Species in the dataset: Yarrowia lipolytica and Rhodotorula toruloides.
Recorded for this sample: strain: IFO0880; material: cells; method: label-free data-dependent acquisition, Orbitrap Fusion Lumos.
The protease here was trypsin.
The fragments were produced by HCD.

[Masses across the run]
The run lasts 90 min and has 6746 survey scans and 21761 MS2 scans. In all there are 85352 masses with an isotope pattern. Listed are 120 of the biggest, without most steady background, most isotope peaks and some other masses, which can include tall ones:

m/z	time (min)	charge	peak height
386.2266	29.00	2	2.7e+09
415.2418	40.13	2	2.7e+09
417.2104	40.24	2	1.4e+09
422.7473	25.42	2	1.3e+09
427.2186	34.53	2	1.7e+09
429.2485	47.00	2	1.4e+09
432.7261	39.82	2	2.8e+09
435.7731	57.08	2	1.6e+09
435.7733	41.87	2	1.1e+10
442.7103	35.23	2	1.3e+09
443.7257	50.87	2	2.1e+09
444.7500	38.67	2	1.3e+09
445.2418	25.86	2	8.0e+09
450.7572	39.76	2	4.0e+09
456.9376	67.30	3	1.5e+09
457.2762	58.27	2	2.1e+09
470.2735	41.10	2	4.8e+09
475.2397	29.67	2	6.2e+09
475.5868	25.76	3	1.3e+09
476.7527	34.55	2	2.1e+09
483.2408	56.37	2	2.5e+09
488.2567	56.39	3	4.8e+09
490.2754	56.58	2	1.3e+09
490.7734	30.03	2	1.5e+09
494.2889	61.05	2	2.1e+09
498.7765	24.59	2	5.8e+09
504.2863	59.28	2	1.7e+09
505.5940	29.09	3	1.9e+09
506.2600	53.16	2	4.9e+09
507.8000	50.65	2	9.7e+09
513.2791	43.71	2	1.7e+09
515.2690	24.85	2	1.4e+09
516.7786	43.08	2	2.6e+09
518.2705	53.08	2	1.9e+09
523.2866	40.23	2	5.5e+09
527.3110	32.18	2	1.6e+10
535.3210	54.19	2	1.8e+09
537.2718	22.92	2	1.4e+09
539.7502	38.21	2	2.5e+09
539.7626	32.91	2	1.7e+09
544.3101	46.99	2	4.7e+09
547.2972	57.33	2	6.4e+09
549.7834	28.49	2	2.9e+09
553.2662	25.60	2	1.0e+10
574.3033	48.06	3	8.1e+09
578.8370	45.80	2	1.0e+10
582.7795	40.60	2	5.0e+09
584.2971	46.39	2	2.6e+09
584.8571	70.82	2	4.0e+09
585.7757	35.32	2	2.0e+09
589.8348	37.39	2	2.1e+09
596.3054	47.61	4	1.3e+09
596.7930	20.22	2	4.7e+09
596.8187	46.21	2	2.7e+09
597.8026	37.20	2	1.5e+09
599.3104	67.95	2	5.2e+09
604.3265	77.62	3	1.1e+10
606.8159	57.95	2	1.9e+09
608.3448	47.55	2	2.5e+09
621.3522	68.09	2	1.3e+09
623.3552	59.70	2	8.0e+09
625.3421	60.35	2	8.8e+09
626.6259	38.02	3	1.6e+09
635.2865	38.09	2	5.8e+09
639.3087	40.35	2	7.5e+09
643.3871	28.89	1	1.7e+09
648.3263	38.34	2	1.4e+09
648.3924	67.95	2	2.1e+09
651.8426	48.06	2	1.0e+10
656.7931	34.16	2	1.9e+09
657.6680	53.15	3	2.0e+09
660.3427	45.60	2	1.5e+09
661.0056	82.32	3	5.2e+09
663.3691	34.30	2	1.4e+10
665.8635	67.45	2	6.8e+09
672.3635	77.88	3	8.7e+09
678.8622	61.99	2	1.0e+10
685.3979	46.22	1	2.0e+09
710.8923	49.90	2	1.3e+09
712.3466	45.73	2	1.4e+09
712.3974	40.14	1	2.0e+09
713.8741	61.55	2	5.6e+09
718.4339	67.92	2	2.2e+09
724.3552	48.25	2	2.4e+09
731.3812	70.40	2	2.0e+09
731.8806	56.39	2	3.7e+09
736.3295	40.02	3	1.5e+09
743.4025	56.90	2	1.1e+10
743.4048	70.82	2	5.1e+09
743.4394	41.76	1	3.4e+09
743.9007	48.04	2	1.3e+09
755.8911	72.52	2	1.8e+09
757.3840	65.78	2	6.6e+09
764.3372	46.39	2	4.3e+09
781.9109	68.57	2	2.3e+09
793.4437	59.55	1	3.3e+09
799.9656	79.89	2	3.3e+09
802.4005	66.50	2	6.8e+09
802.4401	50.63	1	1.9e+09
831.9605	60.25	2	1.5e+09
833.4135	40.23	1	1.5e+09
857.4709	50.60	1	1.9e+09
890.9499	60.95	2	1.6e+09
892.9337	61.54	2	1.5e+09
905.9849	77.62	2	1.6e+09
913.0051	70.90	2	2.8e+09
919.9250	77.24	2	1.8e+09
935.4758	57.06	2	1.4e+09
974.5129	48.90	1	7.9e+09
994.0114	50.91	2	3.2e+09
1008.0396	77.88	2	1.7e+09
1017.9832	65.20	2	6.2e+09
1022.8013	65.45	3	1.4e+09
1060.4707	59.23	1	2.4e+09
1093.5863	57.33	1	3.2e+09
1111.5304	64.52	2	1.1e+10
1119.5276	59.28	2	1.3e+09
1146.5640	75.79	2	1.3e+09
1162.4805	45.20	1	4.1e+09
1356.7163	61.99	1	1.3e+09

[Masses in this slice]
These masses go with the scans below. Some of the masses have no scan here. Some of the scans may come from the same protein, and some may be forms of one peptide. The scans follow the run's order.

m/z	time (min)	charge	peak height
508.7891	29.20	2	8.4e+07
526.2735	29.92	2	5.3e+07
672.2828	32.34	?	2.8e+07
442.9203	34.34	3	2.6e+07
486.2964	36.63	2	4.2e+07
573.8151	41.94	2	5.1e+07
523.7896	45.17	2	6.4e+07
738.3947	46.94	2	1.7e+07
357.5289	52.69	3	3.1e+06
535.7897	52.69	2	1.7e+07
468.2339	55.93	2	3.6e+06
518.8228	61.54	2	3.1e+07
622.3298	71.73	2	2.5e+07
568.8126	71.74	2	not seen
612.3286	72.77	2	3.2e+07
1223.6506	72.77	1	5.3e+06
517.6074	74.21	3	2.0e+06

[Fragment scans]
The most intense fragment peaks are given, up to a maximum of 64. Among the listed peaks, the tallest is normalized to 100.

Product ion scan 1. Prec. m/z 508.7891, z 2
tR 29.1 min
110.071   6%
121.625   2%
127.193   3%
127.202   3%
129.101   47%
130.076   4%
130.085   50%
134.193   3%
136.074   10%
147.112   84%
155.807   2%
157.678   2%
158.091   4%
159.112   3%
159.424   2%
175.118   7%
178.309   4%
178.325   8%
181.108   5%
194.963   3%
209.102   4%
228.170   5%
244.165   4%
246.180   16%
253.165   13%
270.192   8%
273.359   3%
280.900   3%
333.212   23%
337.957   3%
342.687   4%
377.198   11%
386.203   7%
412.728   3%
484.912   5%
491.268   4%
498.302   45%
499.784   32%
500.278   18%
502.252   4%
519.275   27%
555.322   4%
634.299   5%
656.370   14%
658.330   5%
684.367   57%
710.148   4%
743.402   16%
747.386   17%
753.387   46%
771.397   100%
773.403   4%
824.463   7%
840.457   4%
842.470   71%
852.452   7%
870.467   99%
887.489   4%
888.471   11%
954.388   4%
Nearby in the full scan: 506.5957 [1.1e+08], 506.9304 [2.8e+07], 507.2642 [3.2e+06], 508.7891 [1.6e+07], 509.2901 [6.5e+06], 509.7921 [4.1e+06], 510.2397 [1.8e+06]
Fragment annotation: {"y1+": 147.112, "y2+": 246.180, "y3+": 333.212, "y5+": 519.275, "y6+": 634.299, "y7+": 747.386, "b2+": 270.192, "b4+": 498.302, "b5+": 555.322, "b6+": 684.367, "b6++": 342.687, "b7+": 771.397, "b7++": 386.203, "b8+": 870.467, "y1-H2O+": 129.101, "y1-NH3+": 130.085, "y2-H2O+": 228.170, "y5-NH3+": 502.252, "b2-NH3+": 253.165, "b7-H2O+": 753.387, "b7-H2O++": 377.198, "b8-H2O+": 852.452, "a6+": 656.370, "a7+": 743.402, "a8+": 842.470, "p-H2O++": 499.784, "p-NH3++": 500.278}
Ranked matches:
1. IRIDGESVK, secure, 99%

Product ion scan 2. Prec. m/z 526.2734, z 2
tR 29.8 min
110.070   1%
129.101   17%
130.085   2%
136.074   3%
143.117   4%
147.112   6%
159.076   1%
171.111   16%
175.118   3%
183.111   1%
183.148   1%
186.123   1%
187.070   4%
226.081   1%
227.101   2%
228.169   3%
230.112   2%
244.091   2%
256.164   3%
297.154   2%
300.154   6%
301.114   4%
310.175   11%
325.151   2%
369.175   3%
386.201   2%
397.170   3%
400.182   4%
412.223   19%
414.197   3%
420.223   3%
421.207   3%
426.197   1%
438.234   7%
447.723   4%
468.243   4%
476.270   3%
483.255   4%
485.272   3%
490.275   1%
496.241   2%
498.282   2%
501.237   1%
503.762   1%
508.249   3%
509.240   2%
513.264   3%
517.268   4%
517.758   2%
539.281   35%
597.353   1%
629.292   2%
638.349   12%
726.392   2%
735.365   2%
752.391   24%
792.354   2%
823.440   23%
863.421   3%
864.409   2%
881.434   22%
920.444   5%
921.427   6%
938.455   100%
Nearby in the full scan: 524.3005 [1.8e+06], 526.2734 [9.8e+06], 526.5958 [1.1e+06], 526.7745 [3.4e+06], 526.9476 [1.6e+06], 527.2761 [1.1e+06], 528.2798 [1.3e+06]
Fragment annotation: {"y1+": 147.112, "y2+": 310.175, "y3+": 438.234, "y4+": 539.281, "y5+": 638.349, "y6+": 752.391, "y7+": 881.434, "y8+": 938.455, "b2+": 171.111, "b3+": 300.154, "b4+": 414.197, "b5+": 513.264, "y1-H2O+": 129.101, "y1-NH3+": 130.085, "y3-H2O+": 420.223, "y3-NH3+": 421.207, "y6-NH3+": 735.365, "y7-H2O+": 863.421, "y7-NH3+": 864.409, "y8-H2O+": 920.444, "y8-NH3+": 921.427, "b4-NH3+": 397.170, "b5-NH3+": 496.241, "a2+": 143.117, "a4+": 386.201, "a5+": 485.272, "p-H2O++": 517.268, "p-NH3++": 517.758, "internal GE-CO": 159.076, "internal GE": 187.070, "internal EN-H2O": 226.081, "internal TQ": 230.112, "internal EN": 244.091, "internal GEN": 301.114, "internal GENV": 400.182, "imm(Y)": 136.074}
Ranked matches:
1. IGENVTQYK, secure, 99%

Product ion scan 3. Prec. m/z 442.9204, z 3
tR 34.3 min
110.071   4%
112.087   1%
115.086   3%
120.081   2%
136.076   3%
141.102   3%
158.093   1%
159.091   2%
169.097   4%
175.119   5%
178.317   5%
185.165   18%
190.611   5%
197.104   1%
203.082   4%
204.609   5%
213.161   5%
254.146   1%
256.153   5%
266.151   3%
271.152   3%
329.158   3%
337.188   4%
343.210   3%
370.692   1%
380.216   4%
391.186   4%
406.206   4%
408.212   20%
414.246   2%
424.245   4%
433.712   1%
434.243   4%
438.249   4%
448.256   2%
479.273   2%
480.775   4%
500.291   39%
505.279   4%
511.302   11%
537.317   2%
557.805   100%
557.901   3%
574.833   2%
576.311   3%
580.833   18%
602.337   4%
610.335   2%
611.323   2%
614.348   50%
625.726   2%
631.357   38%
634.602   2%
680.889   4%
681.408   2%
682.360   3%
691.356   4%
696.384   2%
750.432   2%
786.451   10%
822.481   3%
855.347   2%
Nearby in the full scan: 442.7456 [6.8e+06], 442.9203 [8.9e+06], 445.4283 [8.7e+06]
Fragment annotation: {"y1+": 175.119, "y4+": 406.206, "y5+": 505.279, "y6+": 576.311, "y8+": 786.451, "y10++": 500.291, "y11++": 557.805, "y12++": 614.348, "b2+": 213.161, "b8+": 822.481, "y1-NH3+": 158.093, "a2+": 185.165, "internal DGR": 329.158, "imm(R-NH3)": 112.087}
Ranked matches:
1. VLDGRPIAVSGSR, secure, 99%

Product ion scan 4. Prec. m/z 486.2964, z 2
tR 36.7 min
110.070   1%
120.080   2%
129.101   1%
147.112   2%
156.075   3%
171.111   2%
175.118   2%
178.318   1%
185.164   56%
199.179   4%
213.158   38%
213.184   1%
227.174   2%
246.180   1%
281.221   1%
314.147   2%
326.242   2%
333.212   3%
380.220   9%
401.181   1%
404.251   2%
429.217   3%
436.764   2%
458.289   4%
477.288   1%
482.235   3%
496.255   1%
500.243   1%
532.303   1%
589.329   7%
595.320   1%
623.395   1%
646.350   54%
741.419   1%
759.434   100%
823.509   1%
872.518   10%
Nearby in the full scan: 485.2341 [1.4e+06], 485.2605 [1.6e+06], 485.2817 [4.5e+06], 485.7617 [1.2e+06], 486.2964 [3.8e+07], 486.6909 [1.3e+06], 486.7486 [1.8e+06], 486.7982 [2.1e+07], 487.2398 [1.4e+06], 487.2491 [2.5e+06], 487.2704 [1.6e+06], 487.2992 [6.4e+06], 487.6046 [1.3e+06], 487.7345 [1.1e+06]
Fragment annotation: {"y1+": 147.112, "y2+": 246.180, "y3+": 333.212, "y4+": 404.251, "y5+": 532.303, "y6+": 589.329, "y7+": 646.350, "y8+": 759.434, "y8++": 380.220, "y9+": 872.518, "y9++": 436.764, "b2+": 213.158, "b3+": 326.242, "y1-H2O+": 129.101, "y8-H2O+": 741.419, "a2+": 185.164, "p-H2O++": 477.288, "internal LG": 171.111, "internal LL-CO": 199.179, "internal LL": 227.174, "internal GGQA": 314.147}
Ranked matches:
1. VLLGGQASVK, secure, 99%

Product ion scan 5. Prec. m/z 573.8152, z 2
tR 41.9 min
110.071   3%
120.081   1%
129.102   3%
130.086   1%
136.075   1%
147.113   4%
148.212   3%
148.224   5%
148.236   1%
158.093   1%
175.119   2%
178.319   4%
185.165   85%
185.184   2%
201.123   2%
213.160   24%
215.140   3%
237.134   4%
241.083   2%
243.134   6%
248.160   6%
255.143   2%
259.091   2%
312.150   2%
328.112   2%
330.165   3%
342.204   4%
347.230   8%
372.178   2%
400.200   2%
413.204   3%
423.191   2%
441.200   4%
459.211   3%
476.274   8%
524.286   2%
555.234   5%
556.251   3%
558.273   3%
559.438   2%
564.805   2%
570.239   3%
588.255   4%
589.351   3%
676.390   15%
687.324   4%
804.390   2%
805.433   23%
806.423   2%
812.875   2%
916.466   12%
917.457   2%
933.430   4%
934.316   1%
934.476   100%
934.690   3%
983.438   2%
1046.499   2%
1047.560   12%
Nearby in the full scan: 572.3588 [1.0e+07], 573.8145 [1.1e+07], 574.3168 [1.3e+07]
Fragment annotation: {"y1+": 147.113, "y2+": 248.160, "y3+": 347.230, "y4+": 476.274, "y5+": 589.351, "y6+": 676.390, "y7+": 805.433, "y8+": 934.476, "y9+": 1047.560, "y9++": 524.286, "b2+": 213.160, "b3+": 342.204, "b5+": 558.273, "y1-H2O+": 129.102, "y1-NH3+": 130.086, "y8-H2O+": 916.466, "y8-NH3+": 917.457, "a2+": 185.165, "p-H2O++": 564.805, "internal SL": 201.123, "internal IE-CO": 215.140, "internal IE": 243.134, "internal ESL": 330.165, "internal IEE": 372.178, "internal IEES": 459.211}
Ranked matches:
1. VIEESLEVTK, secure, 99%

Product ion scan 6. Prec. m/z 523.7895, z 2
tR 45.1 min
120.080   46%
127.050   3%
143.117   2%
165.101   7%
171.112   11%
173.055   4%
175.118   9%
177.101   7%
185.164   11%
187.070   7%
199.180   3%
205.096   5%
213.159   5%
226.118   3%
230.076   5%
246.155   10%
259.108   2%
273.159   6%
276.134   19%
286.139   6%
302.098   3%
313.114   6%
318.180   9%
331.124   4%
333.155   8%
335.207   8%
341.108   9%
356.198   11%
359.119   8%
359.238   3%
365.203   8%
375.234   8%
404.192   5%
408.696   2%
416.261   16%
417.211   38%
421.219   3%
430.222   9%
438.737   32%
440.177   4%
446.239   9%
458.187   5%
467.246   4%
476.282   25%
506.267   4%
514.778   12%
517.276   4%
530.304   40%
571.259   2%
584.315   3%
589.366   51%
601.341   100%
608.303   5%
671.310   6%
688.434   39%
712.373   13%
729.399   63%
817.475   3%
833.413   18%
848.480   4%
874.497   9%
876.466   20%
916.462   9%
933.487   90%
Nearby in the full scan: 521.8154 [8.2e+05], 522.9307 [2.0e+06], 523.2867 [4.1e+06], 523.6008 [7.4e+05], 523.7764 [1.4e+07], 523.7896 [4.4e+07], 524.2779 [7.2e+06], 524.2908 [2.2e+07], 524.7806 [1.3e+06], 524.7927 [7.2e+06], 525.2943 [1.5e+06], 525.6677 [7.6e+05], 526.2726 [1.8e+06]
Fragment annotation: {"y1+": 175.118, "y2+": 246.155, "y3+": 359.238, "y4+": 416.261, "y5+": 530.304, "y6+": 601.341, "y7+": 729.399, "y7++": 365.203, "y8+": 876.466, "y8++": 438.737, "y9+": 933.487, "y9++": 467.246, "b2+": 171.112, "b3+": 318.180, "b4+": 446.239, "b5+": 517.276, "y6-NH3+": 584.315, "y7-NH3+": 712.373, "y8-NH3++": 430.222, "y9-NH3+": 916.462, "b7-NH3+": 671.310, "a2+": 143.117, "internal GF-CO": 177.101, "internal GF": 205.096, "internal FQ": 276.134, "internal GFQ": 333.155, "internal GFQA": 404.192, "imm(F)": 120.080}
Ranked matches:
1. IGFQANGLAR, secure, 99%
Apparently also in the isolation window: GDGEVLTSLR (2+), giving b2+ 173.055, b3+ 230.076, b4+ 359.119, y3+ 375.234, b5+ 458.187, y4+ 476.282, y5+ 589.366, y6+ 688.434, y7+ 817.475, y8+ 874.497

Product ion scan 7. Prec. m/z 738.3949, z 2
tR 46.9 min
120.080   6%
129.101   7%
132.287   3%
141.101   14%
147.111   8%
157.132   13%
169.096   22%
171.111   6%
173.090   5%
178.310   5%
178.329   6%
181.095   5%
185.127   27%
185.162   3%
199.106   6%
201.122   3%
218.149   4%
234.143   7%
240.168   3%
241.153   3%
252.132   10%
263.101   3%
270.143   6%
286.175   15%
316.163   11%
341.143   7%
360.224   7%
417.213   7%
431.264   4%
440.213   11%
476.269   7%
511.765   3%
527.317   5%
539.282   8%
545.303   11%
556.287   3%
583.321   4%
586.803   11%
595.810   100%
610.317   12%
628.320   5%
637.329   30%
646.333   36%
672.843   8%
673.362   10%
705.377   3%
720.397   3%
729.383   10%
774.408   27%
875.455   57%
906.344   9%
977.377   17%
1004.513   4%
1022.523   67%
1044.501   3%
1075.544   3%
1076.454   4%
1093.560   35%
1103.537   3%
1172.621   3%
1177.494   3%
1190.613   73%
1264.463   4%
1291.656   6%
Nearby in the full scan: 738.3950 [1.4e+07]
Fragment annotation: {"y1+": 147.111, "y4+": 360.224, "y5+": 431.264, "y6+": 545.303, "y7+": 673.362, "y8+": 774.408, "y9+": 875.455, "y10+": 1022.523, "y10++": 511.765, "y11+": 1093.560, "y12+": 1190.613, "y12++": 595.810, "y13+": 1291.656, "y13++": 646.333, "b2+": 185.127, "b3+": 286.175, "y1-H2O+": 129.101, "y10-H2O+": 1004.513, "y11-H2O+": 1075.544, "y12-H2O++": 586.803, "y13-H2O++": 637.329, "y14-H2O++": 672.843, "b6-H2O+": 583.321, "a2+": 157.132, "p-H2O++": 729.383, "internal PA-CO": 141.101, "internal PA": 169.096, "internal TP-CO": 171.111, "internal AT": 173.090, "internal TP-H2O": 181.095, "internal TP": 199.106, "internal ATP-H2O": 252.132, "internal ATP": 270.143, "internal PAF": 316.163, "internal TPAF": 417.213, "imm(F)": 120.080}
Ranked matches:
1. LATPAFTTQNAGGVK, secure, 99%

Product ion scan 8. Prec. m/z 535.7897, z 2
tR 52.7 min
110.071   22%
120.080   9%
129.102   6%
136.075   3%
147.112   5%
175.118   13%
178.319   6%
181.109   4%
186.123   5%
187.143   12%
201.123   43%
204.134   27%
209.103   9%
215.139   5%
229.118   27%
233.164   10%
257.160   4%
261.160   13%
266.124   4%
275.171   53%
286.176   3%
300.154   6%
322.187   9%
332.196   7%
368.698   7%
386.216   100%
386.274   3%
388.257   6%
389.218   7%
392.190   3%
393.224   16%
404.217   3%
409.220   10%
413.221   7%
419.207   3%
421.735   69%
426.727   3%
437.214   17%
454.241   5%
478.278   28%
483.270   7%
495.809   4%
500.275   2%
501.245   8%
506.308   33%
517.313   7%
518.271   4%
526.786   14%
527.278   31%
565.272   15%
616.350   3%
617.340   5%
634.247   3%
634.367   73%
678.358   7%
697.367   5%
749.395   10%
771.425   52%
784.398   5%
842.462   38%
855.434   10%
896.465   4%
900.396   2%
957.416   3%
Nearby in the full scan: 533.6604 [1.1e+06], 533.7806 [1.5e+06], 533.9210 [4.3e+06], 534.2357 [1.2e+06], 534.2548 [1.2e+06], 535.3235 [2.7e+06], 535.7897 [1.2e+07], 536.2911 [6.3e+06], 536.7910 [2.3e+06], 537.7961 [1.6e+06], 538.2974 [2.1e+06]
Fragment annotation: {"y1+": 175.118, "y2+": 322.187, "y3+": 393.224, "y4+": 506.308, "y5+": 634.367, "y6+": 771.425, "y6++": 386.216, "y7+": 842.462, "y7++": 421.735, "y8++": 478.278, "b2+": 229.118, "b3+": 300.154, "b4+": 437.214, "b5+": 565.272, "b6+": 678.358, "b7+": 749.395, "b8+": 896.465, "y5-NH3+": 617.340, "y7-NH3++": 413.221, "b4-H2O+": 419.207, "a2+": 201.123, "a4+": 409.220, "p-H2O++": 526.786, "p-NH3++": 527.278, "internal AH-CO": 181.109, "internal AH": 209.103, "internal HQ": 266.124, "internal LAF": 332.196, "imm(H)": 110.071, "imm(F)": 120.080}
Ranked matches:
1. DLAHQLAFR, secure, 99%

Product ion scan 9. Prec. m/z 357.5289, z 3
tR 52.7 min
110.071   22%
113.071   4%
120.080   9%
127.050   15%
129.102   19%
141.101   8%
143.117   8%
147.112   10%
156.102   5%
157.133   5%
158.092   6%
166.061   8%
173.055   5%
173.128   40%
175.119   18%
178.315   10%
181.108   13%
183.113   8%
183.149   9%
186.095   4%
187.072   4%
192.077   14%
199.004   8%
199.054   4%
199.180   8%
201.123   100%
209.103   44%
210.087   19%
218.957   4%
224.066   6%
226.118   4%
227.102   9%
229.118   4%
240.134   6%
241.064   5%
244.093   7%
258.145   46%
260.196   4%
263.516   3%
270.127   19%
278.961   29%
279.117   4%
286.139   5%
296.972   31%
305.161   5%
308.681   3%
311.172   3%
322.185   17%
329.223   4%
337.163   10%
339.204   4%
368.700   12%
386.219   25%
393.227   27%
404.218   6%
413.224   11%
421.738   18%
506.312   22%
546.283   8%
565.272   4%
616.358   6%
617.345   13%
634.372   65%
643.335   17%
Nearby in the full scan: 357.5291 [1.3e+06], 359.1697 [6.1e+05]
Same neutral mass as scan 8, at another charge and at about the same time. The peaks in common include that scan's b5+, y1+, y2+, y3+, y4+, y5+, y6++ and y7++.
Fragment annotation: {"y1+": 175.119, "y2+": 322.185, "y3+": 393.227, "y4+": 506.312, "y5+": 634.372, "y6++": 386.219, "y7++": 421.738, "b2+": 229.118, "b5+": 565.272, "y1-NH3+": 158.092, "y2-NH3+": 305.161, "y5-NH3+": 617.345, "y7-NH3++": 413.224, "a2+": 201.123, "internal AH-CO": 181.108, "internal AH": 209.103, "internal AHQ": 337.163, "imm(H)": 110.071, "imm(F)": 120.080}
Ranked matches:
1. DLAHQLAFR, secure, 99%

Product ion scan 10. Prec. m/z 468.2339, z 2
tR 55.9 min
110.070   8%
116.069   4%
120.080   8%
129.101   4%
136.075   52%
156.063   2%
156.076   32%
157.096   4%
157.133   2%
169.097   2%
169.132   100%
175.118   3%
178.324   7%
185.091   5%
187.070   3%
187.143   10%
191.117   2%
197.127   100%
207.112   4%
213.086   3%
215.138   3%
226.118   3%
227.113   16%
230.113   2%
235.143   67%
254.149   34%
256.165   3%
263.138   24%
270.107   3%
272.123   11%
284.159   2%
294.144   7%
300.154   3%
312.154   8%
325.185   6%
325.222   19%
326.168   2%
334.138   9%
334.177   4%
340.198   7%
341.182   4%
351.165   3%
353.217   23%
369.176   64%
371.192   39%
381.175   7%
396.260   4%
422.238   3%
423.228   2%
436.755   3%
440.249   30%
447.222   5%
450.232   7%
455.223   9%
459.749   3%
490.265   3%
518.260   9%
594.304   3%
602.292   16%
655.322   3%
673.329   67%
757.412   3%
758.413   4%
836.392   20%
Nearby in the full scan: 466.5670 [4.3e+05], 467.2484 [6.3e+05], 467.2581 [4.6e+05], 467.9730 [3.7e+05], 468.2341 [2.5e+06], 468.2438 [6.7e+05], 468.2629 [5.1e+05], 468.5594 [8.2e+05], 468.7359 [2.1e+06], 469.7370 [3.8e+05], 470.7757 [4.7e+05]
Fragment annotation: {"y1+": 156.076, "y2+": 227.113, "y3+": 340.198, "y4+": 455.223, "y5+": 602.292, "y6+": 673.329, "y7+": 836.392, "b2+": 263.138, "b3+": 334.177, "y6-H2O+": 655.322, "a2+": 235.143, "internal DLA": 300.154, "internal AFD": 334.138, "internal AFDL": 447.222, "imm(H)": 110.070, "imm(F)": 120.080, "imm(Y)": 136.075}
Ranked matches:
1. VYAFDLAH, secure, 99%

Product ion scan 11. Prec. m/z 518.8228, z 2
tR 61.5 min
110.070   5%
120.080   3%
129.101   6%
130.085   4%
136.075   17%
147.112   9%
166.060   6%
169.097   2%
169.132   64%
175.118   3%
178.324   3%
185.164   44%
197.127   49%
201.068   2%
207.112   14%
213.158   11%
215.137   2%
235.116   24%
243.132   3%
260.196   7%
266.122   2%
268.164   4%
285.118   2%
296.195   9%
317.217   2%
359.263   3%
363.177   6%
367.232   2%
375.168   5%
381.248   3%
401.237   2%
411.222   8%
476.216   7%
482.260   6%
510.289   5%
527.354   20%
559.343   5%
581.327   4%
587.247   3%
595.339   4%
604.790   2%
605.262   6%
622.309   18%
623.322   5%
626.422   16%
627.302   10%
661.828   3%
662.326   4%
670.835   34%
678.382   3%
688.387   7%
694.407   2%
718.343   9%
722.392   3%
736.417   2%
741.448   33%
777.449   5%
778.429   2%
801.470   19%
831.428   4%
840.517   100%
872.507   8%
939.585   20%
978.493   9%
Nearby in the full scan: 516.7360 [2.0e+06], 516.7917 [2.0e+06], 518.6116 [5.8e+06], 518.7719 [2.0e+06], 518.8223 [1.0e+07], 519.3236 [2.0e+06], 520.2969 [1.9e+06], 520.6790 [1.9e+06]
Fragment annotation: {"y1+": 147.112, "y2+": 260.196, "y3+": 359.263, "y5+": 527.354, "y6+": 626.422, "y7+": 741.448, "y8+": 840.517, "y9+": 939.585, "b2+": 197.127, "b3+": 296.195, "b4+": 411.222, "b5+": 510.289, "b7+": 678.382, "b8+": 777.449, "y1-H2O+": 129.101, "y1-NH3+": 130.085, "a2+": 169.132, "internal PA": 169.097, "internal VI-CO": 185.164, "internal VI": 213.158, "internal VPA": 268.164, "internal VPAV": 367.232, "internal PAVI": 381.248}
Ranked matches:
1. PVVDVPAVIK, secure, 99%

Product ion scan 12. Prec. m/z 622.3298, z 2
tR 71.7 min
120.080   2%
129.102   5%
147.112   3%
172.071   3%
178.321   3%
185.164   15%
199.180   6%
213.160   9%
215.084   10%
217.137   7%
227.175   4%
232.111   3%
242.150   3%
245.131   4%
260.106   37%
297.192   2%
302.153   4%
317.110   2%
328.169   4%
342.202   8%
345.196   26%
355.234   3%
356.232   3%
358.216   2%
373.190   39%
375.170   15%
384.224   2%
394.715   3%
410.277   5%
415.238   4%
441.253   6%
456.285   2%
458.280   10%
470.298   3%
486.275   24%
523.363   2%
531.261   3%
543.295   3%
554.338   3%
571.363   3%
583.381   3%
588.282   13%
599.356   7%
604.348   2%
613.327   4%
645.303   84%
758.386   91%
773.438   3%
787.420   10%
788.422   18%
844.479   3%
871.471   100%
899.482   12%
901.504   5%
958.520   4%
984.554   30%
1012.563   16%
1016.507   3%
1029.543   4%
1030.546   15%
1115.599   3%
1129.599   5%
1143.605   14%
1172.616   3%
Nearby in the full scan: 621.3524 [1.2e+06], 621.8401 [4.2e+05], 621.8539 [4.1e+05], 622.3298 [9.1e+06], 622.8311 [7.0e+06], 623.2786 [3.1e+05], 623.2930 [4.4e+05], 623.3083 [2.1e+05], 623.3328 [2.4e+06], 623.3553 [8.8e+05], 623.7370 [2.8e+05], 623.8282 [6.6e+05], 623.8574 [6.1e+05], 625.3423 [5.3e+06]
Fragment annotation: {"y1+": 147.112, "y2+": 375.170, "y4+": 531.261, "y5+": 588.282, "y6+": 645.303, "y7+": 758.386, "y8+": 871.471, "y9+": 984.554, "y10+": 1115.599, "y11+": 1172.616, "b3+": 260.106, "b4+": 373.190, "b5+": 486.275, "b6+": 599.356, "y1-H2O+": 129.102, "a3+": 232.111, "a4+": 345.196, "a5+": 458.280, "a6+": 571.363, "p-H2O++": 613.327, "internal GGG": 172.071, "internal II-CO": 199.180, "internal MI-CO": 217.137, "internal II": 227.175, "internal MI": 245.131, "internal GMI": 302.153, "internal MII": 358.216, "internal GMII": 415.238}
Ranked matches:
1. AGMIILGGGVC(nem)K, secure, 99%

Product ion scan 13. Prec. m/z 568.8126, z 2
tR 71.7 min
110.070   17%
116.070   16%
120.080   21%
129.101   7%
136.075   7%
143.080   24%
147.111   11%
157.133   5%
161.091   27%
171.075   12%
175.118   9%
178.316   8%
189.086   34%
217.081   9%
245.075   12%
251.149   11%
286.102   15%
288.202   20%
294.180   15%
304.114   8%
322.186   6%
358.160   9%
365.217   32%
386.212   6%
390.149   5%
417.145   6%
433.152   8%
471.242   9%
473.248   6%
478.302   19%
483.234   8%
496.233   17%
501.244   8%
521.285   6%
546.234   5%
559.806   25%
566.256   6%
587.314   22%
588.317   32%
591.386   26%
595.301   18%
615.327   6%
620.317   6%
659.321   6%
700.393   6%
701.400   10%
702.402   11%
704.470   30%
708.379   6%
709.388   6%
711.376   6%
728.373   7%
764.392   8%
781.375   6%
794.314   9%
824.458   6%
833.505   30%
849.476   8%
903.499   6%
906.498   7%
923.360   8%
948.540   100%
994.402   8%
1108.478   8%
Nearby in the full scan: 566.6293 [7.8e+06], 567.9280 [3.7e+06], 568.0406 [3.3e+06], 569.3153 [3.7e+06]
Fragment annotation: {"y1+": 147.111, "y2+": 294.180, "y3+": 365.217, "y4+": 478.302, "y5+": 591.386, "y6+": 704.470, "y7+": 833.505, "y8+": 948.540, "b2+": 189.086, "b3+": 304.114, "b4+": 433.152, "b5+": 546.234, "b6+": 659.321, "y1-H2O+": 129.101, "b2-H2O+": 171.075, "b3-H2O+": 286.102, "a2+": 161.091, "p-H2O++": 559.806, "internal TD": 217.081, "internal DE": 245.075, "internal DEL": 358.160, "internal DELL": 471.242, "imm(F)": 120.080}
Ranked matches:
1. STDELLIAFK, secure, 99%

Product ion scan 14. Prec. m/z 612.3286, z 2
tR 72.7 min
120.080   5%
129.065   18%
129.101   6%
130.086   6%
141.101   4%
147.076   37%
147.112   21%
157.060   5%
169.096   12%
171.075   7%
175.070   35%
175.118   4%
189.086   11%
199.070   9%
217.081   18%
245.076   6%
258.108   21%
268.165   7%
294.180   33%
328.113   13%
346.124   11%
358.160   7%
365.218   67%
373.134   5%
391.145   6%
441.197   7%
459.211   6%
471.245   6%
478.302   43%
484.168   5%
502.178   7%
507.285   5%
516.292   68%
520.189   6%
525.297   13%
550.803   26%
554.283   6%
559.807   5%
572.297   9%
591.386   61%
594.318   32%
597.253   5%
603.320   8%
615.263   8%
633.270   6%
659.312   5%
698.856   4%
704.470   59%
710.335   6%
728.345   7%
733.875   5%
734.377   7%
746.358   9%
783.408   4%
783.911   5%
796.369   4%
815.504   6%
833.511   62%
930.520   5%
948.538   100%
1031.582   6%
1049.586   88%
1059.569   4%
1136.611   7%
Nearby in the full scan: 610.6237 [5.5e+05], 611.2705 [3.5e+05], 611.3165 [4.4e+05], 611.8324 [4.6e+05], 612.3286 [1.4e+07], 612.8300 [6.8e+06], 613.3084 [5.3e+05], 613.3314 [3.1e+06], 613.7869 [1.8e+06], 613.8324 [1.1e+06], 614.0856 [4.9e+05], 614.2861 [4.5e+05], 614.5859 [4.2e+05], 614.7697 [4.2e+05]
Compared with scan 13, this peptide measures about 87.03 Da heavier. Shared peaks include that scan's y1+, y2+, y3+, y4+, y5+, y6+, y7+ and y8+. Moved by the same mass: scan 13's b3+ to 391.145 (b4+ here), b4+ to 520.189 (b5+ here), b5+ to 633.270 (b6+ here), b6+ to 746.358 (b7+ here).
Fragment annotation: {"y1+": 147.112, "y2+": 294.180, "y3+": 365.218, "y4+": 478.302, "y5+": 591.386, "y6+": 704.470, "y7+": 833.511, "y8+": 948.538, "y9+": 1049.586, "y9++": 525.297, "y10+": 1136.611, "b2+": 175.070, "b4+": 391.145, "b5+": 520.189, "b6+": 633.270, "b7+": 746.358, "y1-H2O+": 129.101, "y1-NH3+": 130.086, "y7-H2O+": 815.504, "y8-H2O+": 930.520, "y9-H2O+": 1031.582, "y9-H2O++": 516.292, "y10-H2O++": 559.807, "b2-H2O+": 157.060, "b3-H2O+": 258.108, "b4-H2O+": 373.134, "b5-H2O+": 502.178, "b6-H2O+": 615.263, "b7-H2O+": 728.345, "a2+": 147.076, "p-H2O++": 603.320, "internal ST-H2O": 171.075, "internal ST": 189.086, "internal TD-H2O": 199.070, "internal TD": 217.081, "internal DE": 245.076, "internal TDE-H2O": 328.113, "internal TDE": 346.124, "internal DEL": 358.160, "internal TDEL": 459.211, "internal DELL": 471.245, "imm(F)": 120.080}
Ranked matches:
1. SSTDELLIAFK, secure, 99%

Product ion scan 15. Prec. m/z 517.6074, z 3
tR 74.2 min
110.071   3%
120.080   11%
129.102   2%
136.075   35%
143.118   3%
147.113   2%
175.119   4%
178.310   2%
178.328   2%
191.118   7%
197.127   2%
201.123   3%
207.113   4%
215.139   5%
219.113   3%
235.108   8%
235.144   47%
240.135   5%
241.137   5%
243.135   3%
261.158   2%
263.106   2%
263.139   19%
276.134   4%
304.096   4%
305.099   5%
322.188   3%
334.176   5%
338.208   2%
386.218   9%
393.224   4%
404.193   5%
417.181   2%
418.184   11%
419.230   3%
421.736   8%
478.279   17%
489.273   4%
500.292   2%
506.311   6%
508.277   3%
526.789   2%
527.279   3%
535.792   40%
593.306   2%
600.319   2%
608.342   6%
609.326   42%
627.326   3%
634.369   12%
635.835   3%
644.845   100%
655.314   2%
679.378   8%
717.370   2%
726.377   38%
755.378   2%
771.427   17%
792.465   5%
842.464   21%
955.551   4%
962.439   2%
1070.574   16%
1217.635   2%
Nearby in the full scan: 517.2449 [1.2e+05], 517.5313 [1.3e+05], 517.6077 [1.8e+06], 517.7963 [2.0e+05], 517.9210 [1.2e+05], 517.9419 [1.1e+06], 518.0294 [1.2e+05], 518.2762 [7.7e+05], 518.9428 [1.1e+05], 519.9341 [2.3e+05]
Against scan 9, the neutral mass is about 480.24 Da heavier. Shared peaks include scan 9's y1+, y2+, y3+, y4+, y5+, y6++ and y7++.
Fragment annotation: {"y1+": 175.119, "y2+": 322.188, "y3+": 393.224, "y4+": 506.311, "y5+": 634.369, "y6+": 771.427, "y6++": 386.218, "y7+": 842.464, "y7++": 421.736, "y8+": 955.551, "y8++": 478.279, "y9+": 1070.574, "y9++": 535.792, "y10+": 1217.635, "y10++": 609.326, "y11++": 644.845, "y12++": 726.377, "b2+": 263.139, "b3+": 334.176, "y9-H2O++": 526.789, "y9-NH3++": 527.279, "y10-H2O++": 600.319, "y11-H2O++": 635.835, "y12-H2O++": 717.370, "a2+": 235.144, "internal AF-CO": 191.118, "internal YA-CO": 207.113, "internal AF": 219.113, "internal YA": 235.108, "internal FD": 263.106, "imm(H)": 110.071, "imm(F)": 120.080, "imm(Y)": 136.075}
Ranked matches:
1. VYAFDLAHQLAFR, secure, 99%

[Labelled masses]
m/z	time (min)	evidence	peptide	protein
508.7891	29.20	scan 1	IRIDGESVK	deoxyhypusine synthase (A0A511KHG4)
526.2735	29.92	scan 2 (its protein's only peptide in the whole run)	IGENVTQYK	RHTO0S03e03488g1_1 (A0A061ALS6) (rests on one peptide)
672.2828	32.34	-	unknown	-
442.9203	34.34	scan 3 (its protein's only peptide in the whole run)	VLDGRPIAVSGSR	Putative ubiquitin-protein ligase (A0A0K3C9C9) (rests on one peptide)
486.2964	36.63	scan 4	VLLGGQASVK	Cytochrome b-c1 complex subunit 2, mitochondrial (A0A0K3CP13)
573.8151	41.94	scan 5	VIEESLEVTK	Cytochrome b-c1 complex subunit 2, mitochondrial (A0A0K3CP13)
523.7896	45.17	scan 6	IGFQANGLAR	deoxyhypusine synthase (A0A511KHG4)
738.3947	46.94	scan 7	LATPAFTTQNAGGVK	Cytochrome b-c1 complex subunit 2, mitochondrial (A0A0K3CP13)
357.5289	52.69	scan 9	DLAHQLAFR	Cytochrome b-c1 complex subunit 2, mitochondrial (A0A0K3CP13)
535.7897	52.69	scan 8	DLAHQLAFR	Cytochrome b-c1 complex subunit 2, mitochondrial (A0A0K3CP13)
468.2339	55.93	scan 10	VYAFDLAH	Cytochrome b-c1 complex subunit 2, mitochondrial (A0A0K3CP13)
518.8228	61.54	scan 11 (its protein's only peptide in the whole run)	PVVDVPAVIK	Proteophosphoglycan 5 (A0A2T0AAR9) (rests on one peptide)
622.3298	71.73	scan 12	AGMIILGGGVC(nem)K	deoxyhypusine synthase (A0A511KHG4)
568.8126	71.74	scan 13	STDELLIAFK	Cytochrome b-c1 complex subunit 2, mitochondrial (A0A0K3CP13)
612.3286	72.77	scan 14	SSTDELLIAFK	Cytochrome b-c1 complex subunit 2, mitochondrial (A0A0K3CP13)
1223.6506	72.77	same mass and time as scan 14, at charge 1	SSTDELLIAFK	Cytochrome b-c1 complex subunit 2, mitochondrial (A0A0K3CP13)
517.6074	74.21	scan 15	VYAFDLAHQLAFR	Cytochrome b-c1 complex subunit 2, mitochondrial (A0A0K3CP13)

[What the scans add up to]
- Scans 1, 6 and 12: 3 peptides of deoxyhypusine synthase (Rt10032_c09g3829, A0A511KHG4). These scans cover residues 44-53, 274-285 and 332-340 of its 367 residues.
- Scans 4, 5, 7, 8, 9, 10, 13, 14 and 15: 8 peptides of Cytochrome b-c1 complex subunit 2, mitochondrial (FGENESH: predicted gene_17.68, A0A0K3CP13). These scans cover residues 24-38, 160-172, 254-264, 278-287 and 1048-1057 of its 1176 residues.